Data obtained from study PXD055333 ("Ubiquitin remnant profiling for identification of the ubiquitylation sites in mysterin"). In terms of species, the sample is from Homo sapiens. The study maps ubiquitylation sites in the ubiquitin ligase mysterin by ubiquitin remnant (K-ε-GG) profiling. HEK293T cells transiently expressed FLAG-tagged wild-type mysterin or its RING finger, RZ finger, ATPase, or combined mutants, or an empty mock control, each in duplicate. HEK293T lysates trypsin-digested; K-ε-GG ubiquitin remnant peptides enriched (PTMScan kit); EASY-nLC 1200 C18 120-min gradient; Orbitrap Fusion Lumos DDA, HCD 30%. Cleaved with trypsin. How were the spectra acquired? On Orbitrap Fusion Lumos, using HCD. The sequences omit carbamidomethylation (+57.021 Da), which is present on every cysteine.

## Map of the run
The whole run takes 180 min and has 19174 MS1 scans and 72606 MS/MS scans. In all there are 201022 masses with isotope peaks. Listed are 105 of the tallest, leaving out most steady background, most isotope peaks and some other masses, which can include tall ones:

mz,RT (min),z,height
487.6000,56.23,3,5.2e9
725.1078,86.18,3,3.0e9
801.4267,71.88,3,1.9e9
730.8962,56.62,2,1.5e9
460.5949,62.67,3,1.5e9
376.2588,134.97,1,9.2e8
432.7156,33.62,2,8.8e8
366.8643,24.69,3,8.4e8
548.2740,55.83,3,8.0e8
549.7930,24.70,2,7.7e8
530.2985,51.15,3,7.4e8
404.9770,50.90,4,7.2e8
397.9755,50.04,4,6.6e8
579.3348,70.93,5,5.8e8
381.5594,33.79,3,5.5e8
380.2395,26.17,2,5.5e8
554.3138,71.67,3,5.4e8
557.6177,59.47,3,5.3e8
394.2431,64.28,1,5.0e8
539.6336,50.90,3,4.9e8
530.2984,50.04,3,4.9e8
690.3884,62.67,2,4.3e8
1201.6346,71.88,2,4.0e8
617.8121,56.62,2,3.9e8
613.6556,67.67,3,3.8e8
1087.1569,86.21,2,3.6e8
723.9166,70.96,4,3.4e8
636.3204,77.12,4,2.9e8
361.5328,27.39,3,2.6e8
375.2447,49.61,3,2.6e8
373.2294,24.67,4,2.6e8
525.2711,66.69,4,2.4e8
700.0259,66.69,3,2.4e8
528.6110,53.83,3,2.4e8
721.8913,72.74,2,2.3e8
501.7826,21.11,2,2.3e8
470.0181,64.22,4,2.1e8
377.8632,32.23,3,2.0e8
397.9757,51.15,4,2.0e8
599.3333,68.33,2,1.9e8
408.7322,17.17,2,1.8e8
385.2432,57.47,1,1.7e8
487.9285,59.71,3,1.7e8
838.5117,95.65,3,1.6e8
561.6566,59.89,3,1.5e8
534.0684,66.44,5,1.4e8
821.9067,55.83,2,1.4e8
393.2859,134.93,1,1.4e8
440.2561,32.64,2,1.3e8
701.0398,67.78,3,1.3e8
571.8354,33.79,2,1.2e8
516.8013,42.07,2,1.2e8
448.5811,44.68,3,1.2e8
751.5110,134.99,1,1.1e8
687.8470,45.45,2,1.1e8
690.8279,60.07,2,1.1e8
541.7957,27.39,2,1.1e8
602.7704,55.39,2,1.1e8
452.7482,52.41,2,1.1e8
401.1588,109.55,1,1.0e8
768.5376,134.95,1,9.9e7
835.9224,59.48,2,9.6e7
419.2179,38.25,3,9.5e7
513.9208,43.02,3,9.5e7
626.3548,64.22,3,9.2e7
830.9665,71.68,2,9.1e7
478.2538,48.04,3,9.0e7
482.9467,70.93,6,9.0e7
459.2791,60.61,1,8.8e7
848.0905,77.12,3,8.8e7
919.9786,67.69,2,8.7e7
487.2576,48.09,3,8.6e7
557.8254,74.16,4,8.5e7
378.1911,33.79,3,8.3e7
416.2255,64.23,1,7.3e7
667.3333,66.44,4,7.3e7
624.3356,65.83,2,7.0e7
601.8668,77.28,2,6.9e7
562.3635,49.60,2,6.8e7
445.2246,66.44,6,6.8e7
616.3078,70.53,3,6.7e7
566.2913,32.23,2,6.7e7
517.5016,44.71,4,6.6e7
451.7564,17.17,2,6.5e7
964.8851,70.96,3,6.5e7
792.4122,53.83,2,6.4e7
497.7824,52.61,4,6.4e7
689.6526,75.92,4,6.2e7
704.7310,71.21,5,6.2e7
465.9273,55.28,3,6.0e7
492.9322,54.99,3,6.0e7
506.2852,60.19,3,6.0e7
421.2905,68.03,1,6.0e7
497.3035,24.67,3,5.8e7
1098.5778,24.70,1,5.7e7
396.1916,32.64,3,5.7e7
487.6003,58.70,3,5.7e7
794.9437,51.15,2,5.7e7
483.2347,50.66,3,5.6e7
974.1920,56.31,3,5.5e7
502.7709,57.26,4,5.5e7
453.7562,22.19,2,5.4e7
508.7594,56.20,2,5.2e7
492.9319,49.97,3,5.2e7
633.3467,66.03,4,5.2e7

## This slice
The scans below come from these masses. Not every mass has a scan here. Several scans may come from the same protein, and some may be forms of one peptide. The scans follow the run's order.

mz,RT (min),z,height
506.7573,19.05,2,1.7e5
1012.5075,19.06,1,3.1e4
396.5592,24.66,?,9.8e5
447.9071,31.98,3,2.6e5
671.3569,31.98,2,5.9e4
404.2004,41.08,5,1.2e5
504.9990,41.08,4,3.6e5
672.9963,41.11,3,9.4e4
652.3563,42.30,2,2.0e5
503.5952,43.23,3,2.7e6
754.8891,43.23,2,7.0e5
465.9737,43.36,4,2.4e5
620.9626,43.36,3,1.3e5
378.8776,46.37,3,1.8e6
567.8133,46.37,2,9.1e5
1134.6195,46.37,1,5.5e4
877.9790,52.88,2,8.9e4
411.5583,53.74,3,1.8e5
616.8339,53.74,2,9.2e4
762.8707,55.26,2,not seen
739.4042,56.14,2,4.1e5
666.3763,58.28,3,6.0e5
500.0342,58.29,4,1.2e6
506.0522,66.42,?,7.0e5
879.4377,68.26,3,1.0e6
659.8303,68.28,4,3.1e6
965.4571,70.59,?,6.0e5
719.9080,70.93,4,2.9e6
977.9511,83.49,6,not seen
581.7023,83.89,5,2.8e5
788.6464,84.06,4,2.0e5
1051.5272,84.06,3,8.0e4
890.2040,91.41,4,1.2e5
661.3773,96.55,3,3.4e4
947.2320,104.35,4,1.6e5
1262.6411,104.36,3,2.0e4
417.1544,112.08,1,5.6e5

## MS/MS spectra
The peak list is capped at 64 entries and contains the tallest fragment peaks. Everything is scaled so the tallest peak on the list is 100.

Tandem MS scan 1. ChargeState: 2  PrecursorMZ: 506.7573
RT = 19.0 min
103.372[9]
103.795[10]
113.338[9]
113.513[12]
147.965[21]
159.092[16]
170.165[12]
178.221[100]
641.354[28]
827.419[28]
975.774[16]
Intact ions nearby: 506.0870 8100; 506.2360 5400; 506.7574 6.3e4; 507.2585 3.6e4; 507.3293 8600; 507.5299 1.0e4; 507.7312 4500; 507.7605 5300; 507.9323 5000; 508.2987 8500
Suggested sequence: NAWK(gg)HSR [0.90]
Source protein: mRNA turnover protein 4 homolog (MRTO4, Q9UKD2)
Fragment matches: 641.354 y4; 827.419 y5; 159.092 immonium W

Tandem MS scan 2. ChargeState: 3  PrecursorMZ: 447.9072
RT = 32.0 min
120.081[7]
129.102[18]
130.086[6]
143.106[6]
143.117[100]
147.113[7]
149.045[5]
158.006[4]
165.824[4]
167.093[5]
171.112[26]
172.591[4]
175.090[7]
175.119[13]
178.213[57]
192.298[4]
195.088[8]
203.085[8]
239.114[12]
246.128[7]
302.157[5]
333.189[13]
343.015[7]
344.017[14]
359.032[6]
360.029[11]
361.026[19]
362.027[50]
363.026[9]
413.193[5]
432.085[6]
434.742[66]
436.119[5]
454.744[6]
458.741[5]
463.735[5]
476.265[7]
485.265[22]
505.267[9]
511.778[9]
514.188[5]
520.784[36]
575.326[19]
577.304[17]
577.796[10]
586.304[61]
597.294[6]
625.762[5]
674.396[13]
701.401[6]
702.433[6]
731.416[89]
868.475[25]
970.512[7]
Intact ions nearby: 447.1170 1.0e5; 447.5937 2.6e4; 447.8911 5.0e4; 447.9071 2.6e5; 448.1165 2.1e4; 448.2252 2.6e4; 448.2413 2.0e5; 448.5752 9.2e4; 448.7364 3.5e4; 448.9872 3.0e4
Suggested sequence: AVMATHGVK(gg)GTR [0.99]
Source protein: DNA-directed RNA polymerase III subunit RPC1 (POLR3A, O14802)
Fragment matches: 143.117 a2; 731.416 y6; 434.742 y7++; 586.304 y10++; 520.784 y9++; 171.112 b2; 868.475 y7; 485.265 y8++; 575.326 y4; 577.304 y10-H2O++; 175.119 y1; 674.396 y5; 333.189 y3; 239.114 int(TH); 577.796 y10-NH3++; 505.267 b9++; 511.778 y9-H2O++; 203.085 int(MA); 195.088 int(HG); 476.265 y8-H2O++; 175.090 int(MA-CO); 302.157 b3; 167.093 int(HG-CO)

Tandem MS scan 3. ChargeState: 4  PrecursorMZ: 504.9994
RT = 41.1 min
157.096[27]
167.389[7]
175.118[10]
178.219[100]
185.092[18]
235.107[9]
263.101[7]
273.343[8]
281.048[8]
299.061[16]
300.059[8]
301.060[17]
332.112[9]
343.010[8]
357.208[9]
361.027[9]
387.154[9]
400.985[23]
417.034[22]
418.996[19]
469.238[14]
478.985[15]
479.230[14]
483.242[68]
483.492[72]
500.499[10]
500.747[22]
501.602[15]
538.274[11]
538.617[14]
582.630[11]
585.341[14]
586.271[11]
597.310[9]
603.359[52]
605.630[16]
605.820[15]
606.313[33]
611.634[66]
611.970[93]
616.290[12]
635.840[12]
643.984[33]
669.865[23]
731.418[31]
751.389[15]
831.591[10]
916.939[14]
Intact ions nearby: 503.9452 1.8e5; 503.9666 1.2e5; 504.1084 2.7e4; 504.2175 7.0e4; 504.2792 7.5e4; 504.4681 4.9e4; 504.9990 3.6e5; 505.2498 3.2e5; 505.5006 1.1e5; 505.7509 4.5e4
Suggested sequence: SPSDEYKDNLHQVSK(gg)R [0.99]
Source protein: mRNA turnover protein 4 homolog (MRTO4, Q9UKD2)
Fragment matches: 611.970 y14+++ isotope; 483.492 y15++++ isotope; 483.242 y15++++; 611.634 y14+++; 603.359 y4; 643.984 y15+++; 731.418 y5; 157.096 a2; 669.865 y10++; 500.747 prec-NH3++++; 185.092 b2; 751.389 y11++; 605.820 y9++; 916.939 y14++; 585.341 y4-H2O; 582.630 y13+++; 175.118 y1; 500.499 prec-H2O++++; 597.310 y9-NH3++; 387.154 b4; 357.208 y5-H2O++

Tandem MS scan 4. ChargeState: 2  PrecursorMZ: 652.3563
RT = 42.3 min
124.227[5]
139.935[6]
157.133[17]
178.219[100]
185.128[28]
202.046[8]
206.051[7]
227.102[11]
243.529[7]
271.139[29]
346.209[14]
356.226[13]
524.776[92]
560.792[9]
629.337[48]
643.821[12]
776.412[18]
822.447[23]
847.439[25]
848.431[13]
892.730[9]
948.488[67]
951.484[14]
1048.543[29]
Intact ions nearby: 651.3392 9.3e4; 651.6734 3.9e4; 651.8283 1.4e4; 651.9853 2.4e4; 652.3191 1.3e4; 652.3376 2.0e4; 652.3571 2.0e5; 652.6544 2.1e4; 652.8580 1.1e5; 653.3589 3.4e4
Suggested sequence: unidentified

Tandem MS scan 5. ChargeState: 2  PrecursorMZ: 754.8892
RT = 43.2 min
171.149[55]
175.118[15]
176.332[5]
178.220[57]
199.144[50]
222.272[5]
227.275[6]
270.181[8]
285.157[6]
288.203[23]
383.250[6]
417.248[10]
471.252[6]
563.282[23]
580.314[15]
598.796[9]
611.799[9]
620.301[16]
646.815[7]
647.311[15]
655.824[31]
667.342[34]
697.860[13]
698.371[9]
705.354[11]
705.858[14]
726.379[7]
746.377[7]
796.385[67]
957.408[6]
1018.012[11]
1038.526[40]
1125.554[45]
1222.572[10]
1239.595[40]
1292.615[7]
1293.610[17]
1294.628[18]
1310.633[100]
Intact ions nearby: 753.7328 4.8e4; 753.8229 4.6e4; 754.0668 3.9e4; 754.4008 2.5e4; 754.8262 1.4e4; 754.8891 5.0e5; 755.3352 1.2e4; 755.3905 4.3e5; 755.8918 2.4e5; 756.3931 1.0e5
Suggested sequence: VVANSK(gg)ESYELR [0.99]
Source protein: Large ribosomal subunit protein eL22 (RPL22, P35268)
Fragment matches: 1310.633 y10; 796.385 y6; 171.149 a2; 199.144 b2; 1125.554 y8; 1239.595 y9; 1038.526 y7; 667.342 y5; 655.824 y10++; 288.203 y2; 563.282 y8++; 1293.610 y10-NH3; 620.301 y9++; 175.118 y1; 647.311 y10-NH3++; 580.314 y4; 705.858 y11++ isotope; 705.354 y11++; 417.248 y3; 1222.572 y9-NH3; 270.181 b3; 646.815 y10-H2O++; 746.377 prec-NH3++; 1292.615 y10-H2O; 285.157 int(VAN); 471.252 b5

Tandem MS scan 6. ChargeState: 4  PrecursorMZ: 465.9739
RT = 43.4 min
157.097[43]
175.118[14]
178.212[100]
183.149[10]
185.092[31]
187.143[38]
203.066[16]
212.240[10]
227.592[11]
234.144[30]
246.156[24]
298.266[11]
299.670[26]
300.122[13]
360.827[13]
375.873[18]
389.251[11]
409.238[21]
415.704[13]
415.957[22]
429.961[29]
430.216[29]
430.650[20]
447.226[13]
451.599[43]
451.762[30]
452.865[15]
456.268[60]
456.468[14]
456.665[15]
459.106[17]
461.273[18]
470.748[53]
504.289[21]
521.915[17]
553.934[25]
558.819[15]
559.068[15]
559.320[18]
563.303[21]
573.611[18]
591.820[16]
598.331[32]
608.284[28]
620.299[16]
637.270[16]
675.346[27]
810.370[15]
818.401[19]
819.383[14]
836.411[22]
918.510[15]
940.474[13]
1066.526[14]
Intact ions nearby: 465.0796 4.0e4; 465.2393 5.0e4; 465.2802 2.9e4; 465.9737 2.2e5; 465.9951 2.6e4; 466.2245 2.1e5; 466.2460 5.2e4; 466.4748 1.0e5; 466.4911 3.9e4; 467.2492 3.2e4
Suggested sequence: SPSDEYK(gg)DNLHQVSK [0.90]
Source protein: mRNA turnover protein 4 homolog (MRTO4, Q9UKD2)
Fragment matches: 470.748 y8++; 157.097 a2; 598.331 y5; 185.092 b2; 234.144 y2; 299.670 y5++; 461.273 y4; 591.820 y9++; 940.474 y8; 300.122 int(PSD)

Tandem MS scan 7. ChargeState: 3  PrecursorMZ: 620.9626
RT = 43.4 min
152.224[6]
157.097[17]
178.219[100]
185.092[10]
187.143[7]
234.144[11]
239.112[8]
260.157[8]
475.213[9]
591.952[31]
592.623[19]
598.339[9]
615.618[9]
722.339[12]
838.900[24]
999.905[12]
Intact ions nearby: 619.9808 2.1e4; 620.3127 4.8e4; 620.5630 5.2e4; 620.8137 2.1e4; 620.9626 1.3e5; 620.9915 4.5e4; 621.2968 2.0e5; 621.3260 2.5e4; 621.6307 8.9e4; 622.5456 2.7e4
The same neutral mass as scan 6, in a different charge state and at about the same time. Recurring here: scan 6's b2, y2 and y5.
Suggested sequence: SPSDEYK(gg)DNLHQVSK [0.60]
Source protein: mRNA turnover protein 4 homolog (MRTO4, Q9UKD2), if the peptide is right
Fragment matches: 591.952 y14+++; 838.900 y13++; 157.097 a2; 234.144 y2; 185.092 b2; 598.339 y5

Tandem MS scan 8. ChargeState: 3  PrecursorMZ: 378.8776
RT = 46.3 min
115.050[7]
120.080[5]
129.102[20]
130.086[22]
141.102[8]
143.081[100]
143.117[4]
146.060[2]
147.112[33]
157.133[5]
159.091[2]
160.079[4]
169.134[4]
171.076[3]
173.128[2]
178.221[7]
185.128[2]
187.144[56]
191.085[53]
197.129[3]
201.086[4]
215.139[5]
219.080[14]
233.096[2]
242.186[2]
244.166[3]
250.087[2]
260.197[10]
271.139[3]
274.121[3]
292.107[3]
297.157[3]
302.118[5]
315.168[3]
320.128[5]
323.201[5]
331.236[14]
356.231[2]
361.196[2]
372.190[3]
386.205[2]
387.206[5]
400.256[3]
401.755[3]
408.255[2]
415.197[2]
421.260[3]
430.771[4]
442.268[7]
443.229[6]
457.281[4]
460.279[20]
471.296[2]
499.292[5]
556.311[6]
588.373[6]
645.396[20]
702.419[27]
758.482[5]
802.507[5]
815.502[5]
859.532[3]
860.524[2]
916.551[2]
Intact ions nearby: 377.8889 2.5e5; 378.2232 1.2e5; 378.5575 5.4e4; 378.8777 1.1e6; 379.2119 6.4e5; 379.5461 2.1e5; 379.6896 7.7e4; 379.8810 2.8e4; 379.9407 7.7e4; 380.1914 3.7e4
Suggested sequence: SMTLK(gg)EAIK [0.99]
Source protein: Proteasome subunit alpha type-5 (PSMA5, P28066)
Fragment matches: 191.085 a2; 147.112 y1; 702.419 y5; 130.086 y1-NH3; 460.279 y4; 129.102 y1-H2O; 331.236 y3; 219.080 b2; 260.197 y2; 442.268 y4-H2O; 443.229 int(K(gg)EA); 556.311 int(LK(gg)EA); 815.502 y6; 302.118 b3-H2O; 320.128 b3; 457.281 int(TLK(gg)); 408.255 y6++; 916.551 y7; 242.186 y2-H2O

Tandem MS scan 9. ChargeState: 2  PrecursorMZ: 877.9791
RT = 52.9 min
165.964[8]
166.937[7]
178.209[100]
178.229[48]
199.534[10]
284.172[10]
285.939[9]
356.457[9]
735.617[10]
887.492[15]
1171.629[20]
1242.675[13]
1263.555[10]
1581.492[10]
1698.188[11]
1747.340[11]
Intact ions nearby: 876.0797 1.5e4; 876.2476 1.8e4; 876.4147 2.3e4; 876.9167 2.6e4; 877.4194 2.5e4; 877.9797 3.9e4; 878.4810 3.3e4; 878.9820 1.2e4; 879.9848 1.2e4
Suggested sequence: VNGK(gg)AGNLGGGVVTIER [0.60]
Source protein: Large ribosomal subunit protein eL22 (RPL22, P35268), if the peptide is right
Fragment matches: 1171.629 y12; 887.492 y9; 1242.675 y13

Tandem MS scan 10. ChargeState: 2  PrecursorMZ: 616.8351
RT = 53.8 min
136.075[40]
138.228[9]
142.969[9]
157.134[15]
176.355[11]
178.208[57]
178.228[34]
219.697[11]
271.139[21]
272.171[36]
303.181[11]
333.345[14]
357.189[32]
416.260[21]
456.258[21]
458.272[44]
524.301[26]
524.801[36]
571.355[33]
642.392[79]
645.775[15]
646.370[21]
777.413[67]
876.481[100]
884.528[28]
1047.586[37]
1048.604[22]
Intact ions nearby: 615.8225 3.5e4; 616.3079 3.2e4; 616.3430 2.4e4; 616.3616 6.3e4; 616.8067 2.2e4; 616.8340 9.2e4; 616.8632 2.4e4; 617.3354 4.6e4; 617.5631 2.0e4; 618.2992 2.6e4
Suggested sequence: NK(gg)VMMVALGR [0.90]
Source protein: mRNA turnover protein 4 homolog (MRTO4, Q9UKD2)
Fragment matches: 876.481 y8; 777.413 y7; 357.189 b2; 456.258 b3; 646.370 y6; 416.260 y4

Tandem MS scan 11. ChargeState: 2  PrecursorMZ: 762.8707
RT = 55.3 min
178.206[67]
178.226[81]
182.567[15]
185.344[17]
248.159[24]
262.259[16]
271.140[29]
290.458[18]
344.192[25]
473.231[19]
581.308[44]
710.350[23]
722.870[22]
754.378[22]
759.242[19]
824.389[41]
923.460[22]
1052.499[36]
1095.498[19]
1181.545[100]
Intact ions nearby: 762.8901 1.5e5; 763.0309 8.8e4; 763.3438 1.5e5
Suggested sequence: TK(gg)EEVNEWFTK [0.99]
Source protein: mRNA turnover protein 4 homolog (MRTO4, Q9UKD2)
Fragment matches: 1181.545 y9; 581.308 y4; 824.389 y6; 1052.499 y8; 344.192 b2; 248.159 y2; 710.350 y5; 923.460 y7; 473.231 b3

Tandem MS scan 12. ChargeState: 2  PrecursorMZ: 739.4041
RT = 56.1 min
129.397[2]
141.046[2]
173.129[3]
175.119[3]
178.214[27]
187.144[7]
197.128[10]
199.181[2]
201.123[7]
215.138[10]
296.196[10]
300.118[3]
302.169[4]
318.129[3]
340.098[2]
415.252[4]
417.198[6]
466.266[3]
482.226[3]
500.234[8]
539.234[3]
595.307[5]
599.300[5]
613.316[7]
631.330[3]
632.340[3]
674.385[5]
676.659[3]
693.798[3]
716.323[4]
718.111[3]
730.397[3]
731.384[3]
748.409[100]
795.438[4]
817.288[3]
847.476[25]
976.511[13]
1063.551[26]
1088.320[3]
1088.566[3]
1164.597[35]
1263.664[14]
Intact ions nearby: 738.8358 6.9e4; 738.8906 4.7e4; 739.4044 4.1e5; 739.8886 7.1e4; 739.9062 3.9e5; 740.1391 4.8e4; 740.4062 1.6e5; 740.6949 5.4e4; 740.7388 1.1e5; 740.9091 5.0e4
Suggested sequence: ITVTSEVPFSK(gg)R [0.99]
Source protein: Large ribosomal subunit protein eL22 (RPL22, P35268)
Fragment matches: 748.409 y5; 1164.597 y9; 1063.551 y8; 847.476 y6; 1263.664 y10; 976.511 y7; 215.138 b2; 197.128 b2-H2O; 296.196 b3-H2O; 201.123 int(TV); 613.316 b6-H2O; 187.144 a2; 417.198 int(VTSE); 415.252 b4; 302.169 int(TVT); 730.397 b7; 173.129 int(TV-CO); 731.384 y5-NH3; 632.340 y10++; 631.330 b6; 318.129 int(TSE); 300.118 int(TSE-H2O); 175.119 y1

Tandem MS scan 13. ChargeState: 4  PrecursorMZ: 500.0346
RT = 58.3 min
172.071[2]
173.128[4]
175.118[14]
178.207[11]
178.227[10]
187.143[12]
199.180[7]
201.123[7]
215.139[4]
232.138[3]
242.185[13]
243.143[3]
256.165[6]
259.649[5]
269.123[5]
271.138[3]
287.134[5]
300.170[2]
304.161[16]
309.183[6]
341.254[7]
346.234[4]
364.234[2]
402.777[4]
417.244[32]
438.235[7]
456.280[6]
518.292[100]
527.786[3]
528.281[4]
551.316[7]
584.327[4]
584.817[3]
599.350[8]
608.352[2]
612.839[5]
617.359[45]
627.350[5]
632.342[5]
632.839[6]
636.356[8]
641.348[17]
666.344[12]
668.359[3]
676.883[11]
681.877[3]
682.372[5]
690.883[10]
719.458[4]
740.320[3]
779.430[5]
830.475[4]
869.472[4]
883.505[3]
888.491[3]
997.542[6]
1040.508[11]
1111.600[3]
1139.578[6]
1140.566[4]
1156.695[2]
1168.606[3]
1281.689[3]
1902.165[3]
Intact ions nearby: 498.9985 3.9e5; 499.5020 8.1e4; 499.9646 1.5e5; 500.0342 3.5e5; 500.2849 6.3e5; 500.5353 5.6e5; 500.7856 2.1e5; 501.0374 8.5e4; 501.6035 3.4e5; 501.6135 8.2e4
Suggested sequence: IKVN(deam)GK(gg)AGNLGGGVVTIER [0.90]
Source protein: Large ribosomal subunit protein eL22 (RPL22, P35268)
Fragment matches: 518.292 y4; 617.359 y5; 417.244 y3; 641.348 b13++; 304.161 y2; 175.118 y1; 242.185 b2; 187.143 int(TI-CO); 690.883 b14++; 599.350 y5-H2O; 341.254 b3; 201.123 int(VT); 456.280 b4; 997.542 b9; 256.165 int(GVV); 632.839 b13-NH3++; 309.183 y5++; 632.342 b13-H2O++; 612.839 b12++; 682.372 b14-NH3++; 287.134 y2-NH3; 259.649 y4++; 215.139 int(TI); 830.475 y8; 173.128 int(VT-CO); 584.327 b11++; 271.138 int(GGGV); 681.877 b14-H2O++; 883.505 b8; 1281.689 b13; 172.071 int(GN)

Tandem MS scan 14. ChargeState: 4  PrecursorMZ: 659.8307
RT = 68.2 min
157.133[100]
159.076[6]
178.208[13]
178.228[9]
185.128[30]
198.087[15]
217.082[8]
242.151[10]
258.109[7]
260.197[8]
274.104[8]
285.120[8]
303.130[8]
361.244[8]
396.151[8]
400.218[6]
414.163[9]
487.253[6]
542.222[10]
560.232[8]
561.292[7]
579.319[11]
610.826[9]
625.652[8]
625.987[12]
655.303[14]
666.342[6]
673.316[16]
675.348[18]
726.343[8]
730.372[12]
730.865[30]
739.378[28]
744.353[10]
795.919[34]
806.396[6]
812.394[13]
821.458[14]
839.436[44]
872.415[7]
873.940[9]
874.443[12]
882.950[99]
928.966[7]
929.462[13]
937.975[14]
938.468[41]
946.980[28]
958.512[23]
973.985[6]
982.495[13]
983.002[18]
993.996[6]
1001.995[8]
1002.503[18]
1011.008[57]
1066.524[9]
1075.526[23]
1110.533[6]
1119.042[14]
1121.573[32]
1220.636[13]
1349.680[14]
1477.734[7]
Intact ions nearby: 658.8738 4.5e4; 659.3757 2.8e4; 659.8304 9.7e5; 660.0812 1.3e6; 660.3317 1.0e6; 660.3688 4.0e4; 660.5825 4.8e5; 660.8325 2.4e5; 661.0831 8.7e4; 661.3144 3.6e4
Suggested sequence: AIGSASEGAQSSLQEVYHK(gg)SMTLK [0.99]
Source protein: Proteasome subunit alpha type-5 (PSMA5, P28066)
Fragment matches: 157.133 a2; 882.950 y14++; 1011.008 y17++; 839.436 y13++; 938.468 y15-NH3++; 795.919 y12++; 1121.573 y8; 185.128 b2; 730.865 y11-NH3++; 946.980 y15++; 739.378 y11++; 958.512 y7; 1075.526 y18++; 1002.503 y17-NH3++; 983.002 y16++ isotope; 675.348 y10++; 673.316 b8; 1349.680 y10; 1119.042 y19++; 821.458 y6; 655.303 b8-H2O; 937.975 y15-H2O++; 982.495 y16++; 1220.636 y9; 730.372 y11-H2O++; 874.443 y14-NH3++; 579.319 y5; 744.353 b9; 242.151 b3; 873.940 y14-H2O++; 610.826 y9++; 1066.524 y18-H2O++; 303.130 int(QSS); 274.104 int(SEG); 1001.995 y17-H2O++; 285.120 int(QSS-H2O); 361.244 y3; 217.082 int(SE); 726.343 b9-H2O; 260.197 y2; 1477.734 y11; 258.109 int(QE); 561.292 y8++; 872.415 b10; 973.985 y16-NH3++; 666.342 y10-H2O++; 400.218 b5; 159.076 int(SA); 1110.533 y19-NH3++; 487.253 b6

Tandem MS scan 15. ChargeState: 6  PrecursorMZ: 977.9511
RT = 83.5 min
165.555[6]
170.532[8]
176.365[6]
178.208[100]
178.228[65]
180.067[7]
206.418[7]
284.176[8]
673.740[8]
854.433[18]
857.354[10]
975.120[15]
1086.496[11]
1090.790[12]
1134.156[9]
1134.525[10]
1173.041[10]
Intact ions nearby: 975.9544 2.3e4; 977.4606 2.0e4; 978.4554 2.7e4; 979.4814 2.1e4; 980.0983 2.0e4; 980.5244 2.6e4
Suggested sequence: no confident match

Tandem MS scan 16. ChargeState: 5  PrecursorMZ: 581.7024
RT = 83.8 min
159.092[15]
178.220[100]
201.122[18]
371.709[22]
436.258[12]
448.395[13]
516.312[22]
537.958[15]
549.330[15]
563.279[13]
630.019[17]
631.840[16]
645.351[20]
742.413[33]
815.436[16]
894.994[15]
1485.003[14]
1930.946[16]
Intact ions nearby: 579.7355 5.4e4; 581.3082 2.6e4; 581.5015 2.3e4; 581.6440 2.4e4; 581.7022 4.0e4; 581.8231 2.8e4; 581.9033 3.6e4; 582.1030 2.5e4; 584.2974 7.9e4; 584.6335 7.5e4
Suggested sequence: no confident match

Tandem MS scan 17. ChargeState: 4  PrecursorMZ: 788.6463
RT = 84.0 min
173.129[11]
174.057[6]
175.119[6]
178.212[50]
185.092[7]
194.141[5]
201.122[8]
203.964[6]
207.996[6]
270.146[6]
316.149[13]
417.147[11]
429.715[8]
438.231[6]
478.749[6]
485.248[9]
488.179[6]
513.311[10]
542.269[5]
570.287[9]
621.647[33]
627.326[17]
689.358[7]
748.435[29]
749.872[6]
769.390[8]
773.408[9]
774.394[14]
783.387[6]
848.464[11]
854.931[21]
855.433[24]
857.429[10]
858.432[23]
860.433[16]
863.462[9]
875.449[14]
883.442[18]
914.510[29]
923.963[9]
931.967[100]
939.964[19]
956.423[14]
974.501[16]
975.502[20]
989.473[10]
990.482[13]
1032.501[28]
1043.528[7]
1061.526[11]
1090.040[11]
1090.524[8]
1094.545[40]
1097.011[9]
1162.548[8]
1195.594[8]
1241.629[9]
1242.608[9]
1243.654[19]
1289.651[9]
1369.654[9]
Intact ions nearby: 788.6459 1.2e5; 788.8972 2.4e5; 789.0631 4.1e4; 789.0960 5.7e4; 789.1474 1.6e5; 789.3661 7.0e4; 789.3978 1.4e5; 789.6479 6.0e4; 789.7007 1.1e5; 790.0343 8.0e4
Suggested sequence: AGNK(gg)AAFTVSLDPGPLEQFPHSMEPQLR [0.99]
Source protein: mRNA turnover protein 4 homolog (MRTO4, Q9UKD2)
Fragment matches: 931.967 y16++; 1094.545 y9; 621.647 y16+++; 855.433 y14++ isotope; 854.931 y14++; 883.442 y15++; 627.326 b6; 860.433 y7; 974.501 b9; 875.449 b8; 774.394 b7; 316.149 int(SLD); 1061.526 b10; 173.129 int(TV-CO); 513.311 y4; 989.473 y17++; 857.429 b8-H2O; 570.287 y14+++; 1369.654 y11; 1241.629 y10; 1289.651 b12; 773.408 y6; 485.248 b4; 429.715 b8-NH3++; 201.122 int(TV); 1043.528 b10-H2O; 749.872 y12++; 478.749 b9-H2O++; 175.119 y1

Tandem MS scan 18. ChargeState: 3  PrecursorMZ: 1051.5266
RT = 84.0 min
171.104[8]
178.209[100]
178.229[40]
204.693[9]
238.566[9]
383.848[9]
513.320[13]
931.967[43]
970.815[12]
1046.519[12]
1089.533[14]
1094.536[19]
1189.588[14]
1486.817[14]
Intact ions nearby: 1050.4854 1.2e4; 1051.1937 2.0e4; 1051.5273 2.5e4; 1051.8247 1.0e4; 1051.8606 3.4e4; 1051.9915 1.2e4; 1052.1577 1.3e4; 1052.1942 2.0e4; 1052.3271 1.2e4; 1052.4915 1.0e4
Suggested sequence: AGNK(gg)AAFTVSLDPGPLEQFPHSMEPQLR at M+1 [0.60]
Source protein: mRNA turnover protein 4 homolog (MRTO4, Q9UKD2), if the peptide is right
Fragment matches: 931.967 y16++; 1094.536 y9; 1189.588 y21++; 1089.533 y19++; 513.320 y4

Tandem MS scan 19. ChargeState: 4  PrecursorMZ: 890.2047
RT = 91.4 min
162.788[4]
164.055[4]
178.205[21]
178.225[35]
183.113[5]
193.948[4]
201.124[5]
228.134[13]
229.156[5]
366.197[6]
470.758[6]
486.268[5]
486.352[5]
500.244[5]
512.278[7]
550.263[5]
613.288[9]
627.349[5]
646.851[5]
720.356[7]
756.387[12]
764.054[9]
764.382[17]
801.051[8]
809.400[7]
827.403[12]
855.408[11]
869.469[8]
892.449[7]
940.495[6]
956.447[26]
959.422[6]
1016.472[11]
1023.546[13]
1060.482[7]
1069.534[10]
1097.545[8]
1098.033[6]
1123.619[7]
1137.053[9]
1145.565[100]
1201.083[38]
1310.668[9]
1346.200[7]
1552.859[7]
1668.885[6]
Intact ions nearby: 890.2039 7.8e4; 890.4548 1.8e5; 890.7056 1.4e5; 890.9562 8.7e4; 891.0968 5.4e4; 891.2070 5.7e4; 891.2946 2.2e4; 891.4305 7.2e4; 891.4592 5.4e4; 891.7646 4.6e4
Suggested sequence: LNATNIELATVQPGQNFHMFTK(gg)EELEEVIK [0.35]; else LNATNIELATVQPGQNFHMFTKEELEEVIK(gg) [0.25]
The peaks do not settle the modification site.
Source protein: Proteasome subunit alpha type-5 (PSMA5, P28066), if the peptide is right
Fragment matches (first sequence): 1145.565 y18++; 1201.083 y19-NH3++; 764.382 y18+++ isotope; 1023.546 b10-H2O; 228.134 b2; 756.387 b7; 764.054 y18+++; 1137.053 y18-NH3++; 869.469 b8; 1123.619 b11-NH3; 940.495 b9; 183.113 int(TV-H2O); 201.124 int(TV); 627.349 b6

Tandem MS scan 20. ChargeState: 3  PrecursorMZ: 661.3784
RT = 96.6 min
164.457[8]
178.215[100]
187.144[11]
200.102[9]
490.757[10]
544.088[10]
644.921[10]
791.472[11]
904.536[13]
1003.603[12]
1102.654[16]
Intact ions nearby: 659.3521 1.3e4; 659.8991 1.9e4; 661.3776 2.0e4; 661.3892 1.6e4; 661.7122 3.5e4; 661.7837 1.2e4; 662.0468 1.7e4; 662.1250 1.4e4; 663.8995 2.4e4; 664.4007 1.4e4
Suggested sequence: AQENLNPLVVLNLFK(gg)R [0.90]
Source protein: DNA-directed RNA polymerase III subunit RPC1 (POLR3A, O14802)
Fragment matches: 1102.654 y8; 904.536 y6; 1003.603 y7; 200.102 b2

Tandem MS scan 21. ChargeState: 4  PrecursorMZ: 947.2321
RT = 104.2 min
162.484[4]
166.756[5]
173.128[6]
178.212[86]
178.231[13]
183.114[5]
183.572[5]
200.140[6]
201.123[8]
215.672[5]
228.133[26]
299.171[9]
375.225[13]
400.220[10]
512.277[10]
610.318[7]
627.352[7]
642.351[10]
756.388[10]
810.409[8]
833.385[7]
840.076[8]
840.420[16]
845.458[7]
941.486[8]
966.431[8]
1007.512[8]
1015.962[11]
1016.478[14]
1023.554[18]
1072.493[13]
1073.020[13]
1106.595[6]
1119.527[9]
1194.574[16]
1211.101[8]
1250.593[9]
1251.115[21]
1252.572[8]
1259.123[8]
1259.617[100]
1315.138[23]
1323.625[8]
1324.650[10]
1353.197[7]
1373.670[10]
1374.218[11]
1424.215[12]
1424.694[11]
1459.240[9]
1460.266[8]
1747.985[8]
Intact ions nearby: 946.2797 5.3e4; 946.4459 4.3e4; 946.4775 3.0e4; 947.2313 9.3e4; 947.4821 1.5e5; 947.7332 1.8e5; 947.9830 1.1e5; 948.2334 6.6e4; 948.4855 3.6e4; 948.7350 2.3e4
Suggested sequence: LNATNIELATVQPGQNFHMFTK(gg)EELEEVIKDI [0.85]
Source protein: Proteasome subunit alpha type-5 (PSMA5, P28066)
Fragment matches: 1259.617 y20++; 228.133 b2; 1315.138 y21-NH3++; 1251.115 y20-NH3++; 1023.554 b10-H2O; 375.225 y3; 400.220 b4; 756.388 b7; 299.171 b3; 1250.593 y20-H2O++; 1459.240 y24++; 1323.625 y21++; 201.123 int(TV); 1211.101 y19++; 840.076 y20+++; 610.318 b6-NH3; 627.352 b6; 845.458 y7; 200.140 a2; 173.128 int(TV-CO); 183.114 int(TV-H2O)

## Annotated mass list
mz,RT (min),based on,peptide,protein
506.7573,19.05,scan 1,NAWK(gg)HSR,MRTO4
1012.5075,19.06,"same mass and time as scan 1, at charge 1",NAWK(gg)HSR,MRTO4
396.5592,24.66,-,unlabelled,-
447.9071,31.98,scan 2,AVMATHGVK(gg)GTR,POLR3A
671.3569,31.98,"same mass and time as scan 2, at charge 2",AVMATHGVK(gg)GTR,POLR3A
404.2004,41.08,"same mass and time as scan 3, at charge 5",SPSDEYKDNLHQVSK(gg)R,MRTO4
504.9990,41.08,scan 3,SPSDEYKDNLHQVSK(gg)R,MRTO4
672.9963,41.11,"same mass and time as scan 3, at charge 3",SPSDEYKDNLHQVSK(gg)R,MRTO4
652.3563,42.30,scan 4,unlabelled,-
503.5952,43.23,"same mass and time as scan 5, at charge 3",VVANSK(gg)ESYELR,RPL22
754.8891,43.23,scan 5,VVANSK(gg)ESYELR,RPL22
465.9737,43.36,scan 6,SPSDEYK(gg)DNLHQVSK,MRTO4
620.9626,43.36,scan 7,SPSDEYK(gg)DNLHQVSK (uncertain),"MRTO4, if the peptide is right"
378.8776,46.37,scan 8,SMTLK(gg)EAIK,PSMA5
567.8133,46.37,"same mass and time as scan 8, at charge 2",SMTLK(gg)EAIK,PSMA5
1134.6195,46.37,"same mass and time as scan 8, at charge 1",SMTLK(gg)EAIK,PSMA5
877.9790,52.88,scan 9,VNGK(gg)AGNLGGGVVTIER (uncertain),"RPL22, if the peptide is right"
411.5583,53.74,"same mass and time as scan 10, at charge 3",NK(gg)VMMVALGR,MRTO4
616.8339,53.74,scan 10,NK(gg)VMMVALGR,MRTO4
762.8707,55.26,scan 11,TK(gg)EEVNEWFTK,MRTO4
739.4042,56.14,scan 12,ITVTSEVPFSK(gg)R,RPL22
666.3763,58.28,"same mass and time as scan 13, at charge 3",IKVN(deam)GK(gg)AGNLGGGVVTIER,RPL22
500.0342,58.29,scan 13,IKVN(deam)GK(gg)AGNLGGGVVTIER,RPL22
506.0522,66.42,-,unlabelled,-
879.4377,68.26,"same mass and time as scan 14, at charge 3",AIGSASEGAQSSLQEVYHK(gg)SMTLK,PSMA5
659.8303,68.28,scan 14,AIGSASEGAQSSLQEVYHK(gg)SMTLK,PSMA5
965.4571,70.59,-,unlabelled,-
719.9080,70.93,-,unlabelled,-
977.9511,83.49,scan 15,unlabelled,-
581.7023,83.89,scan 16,unlabelled,-
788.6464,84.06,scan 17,AGNK(gg)AAFTVSLDPGPLEQFPHSMEPQLR,MRTO4
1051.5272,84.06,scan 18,AGNK(gg)AAFTVSLDPGPLEQFPHSMEPQLR at M+1 (uncertain),"MRTO4, if the peptide is right"
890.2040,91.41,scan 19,LNATNIELATVQPGQNFHMFTK(gg)EELEEVIK (only a guess),"PSMA5, if the peptide is right"
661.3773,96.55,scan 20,AQENLNPLVVLNLFK(gg)R,POLR3A
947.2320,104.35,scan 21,LNATNIELATVQPGQNFHMFTK(gg)EELEEVIKDI,PSMA5
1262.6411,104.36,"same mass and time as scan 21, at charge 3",LNATNIELATVQPGQNFHMFTK(gg)EELEEVIKDI,PSMA5
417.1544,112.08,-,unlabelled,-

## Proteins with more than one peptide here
- Scans 1, 3, 6, 10, 11 and 17: 6 peptides of mRNA turnover protein 4 homolog (MRTO4, Q9UKD2). These scans cover residues 58-64, 70-95, 108-118 and 127-154 of its 239 residues. Scans 7 and 18 may belong here too.
- Scans 2 and 20: 2 peptides of DNA-directed RNA polymerase III subunit RPC1 (POLR3A, O14802). These scans cover residues 214-229 and 1234-1245 of its 1390 residues.
- Scans 5, 12 and 13: 3 peptides of Large ribosomal subunit protein eL22 (RPL22, P35268). These scans cover residues 47-65, 70-81 and 102-113 of its 128 residues. Scan 9 may belong here too.
- Scans 8, 14 and 21: 3 peptides of Proteasome subunit alpha type-5 (PSMA5, P28066). These scans cover residues 169-196 and 210-241 of its 241 residues. Scan 19 may belong here too.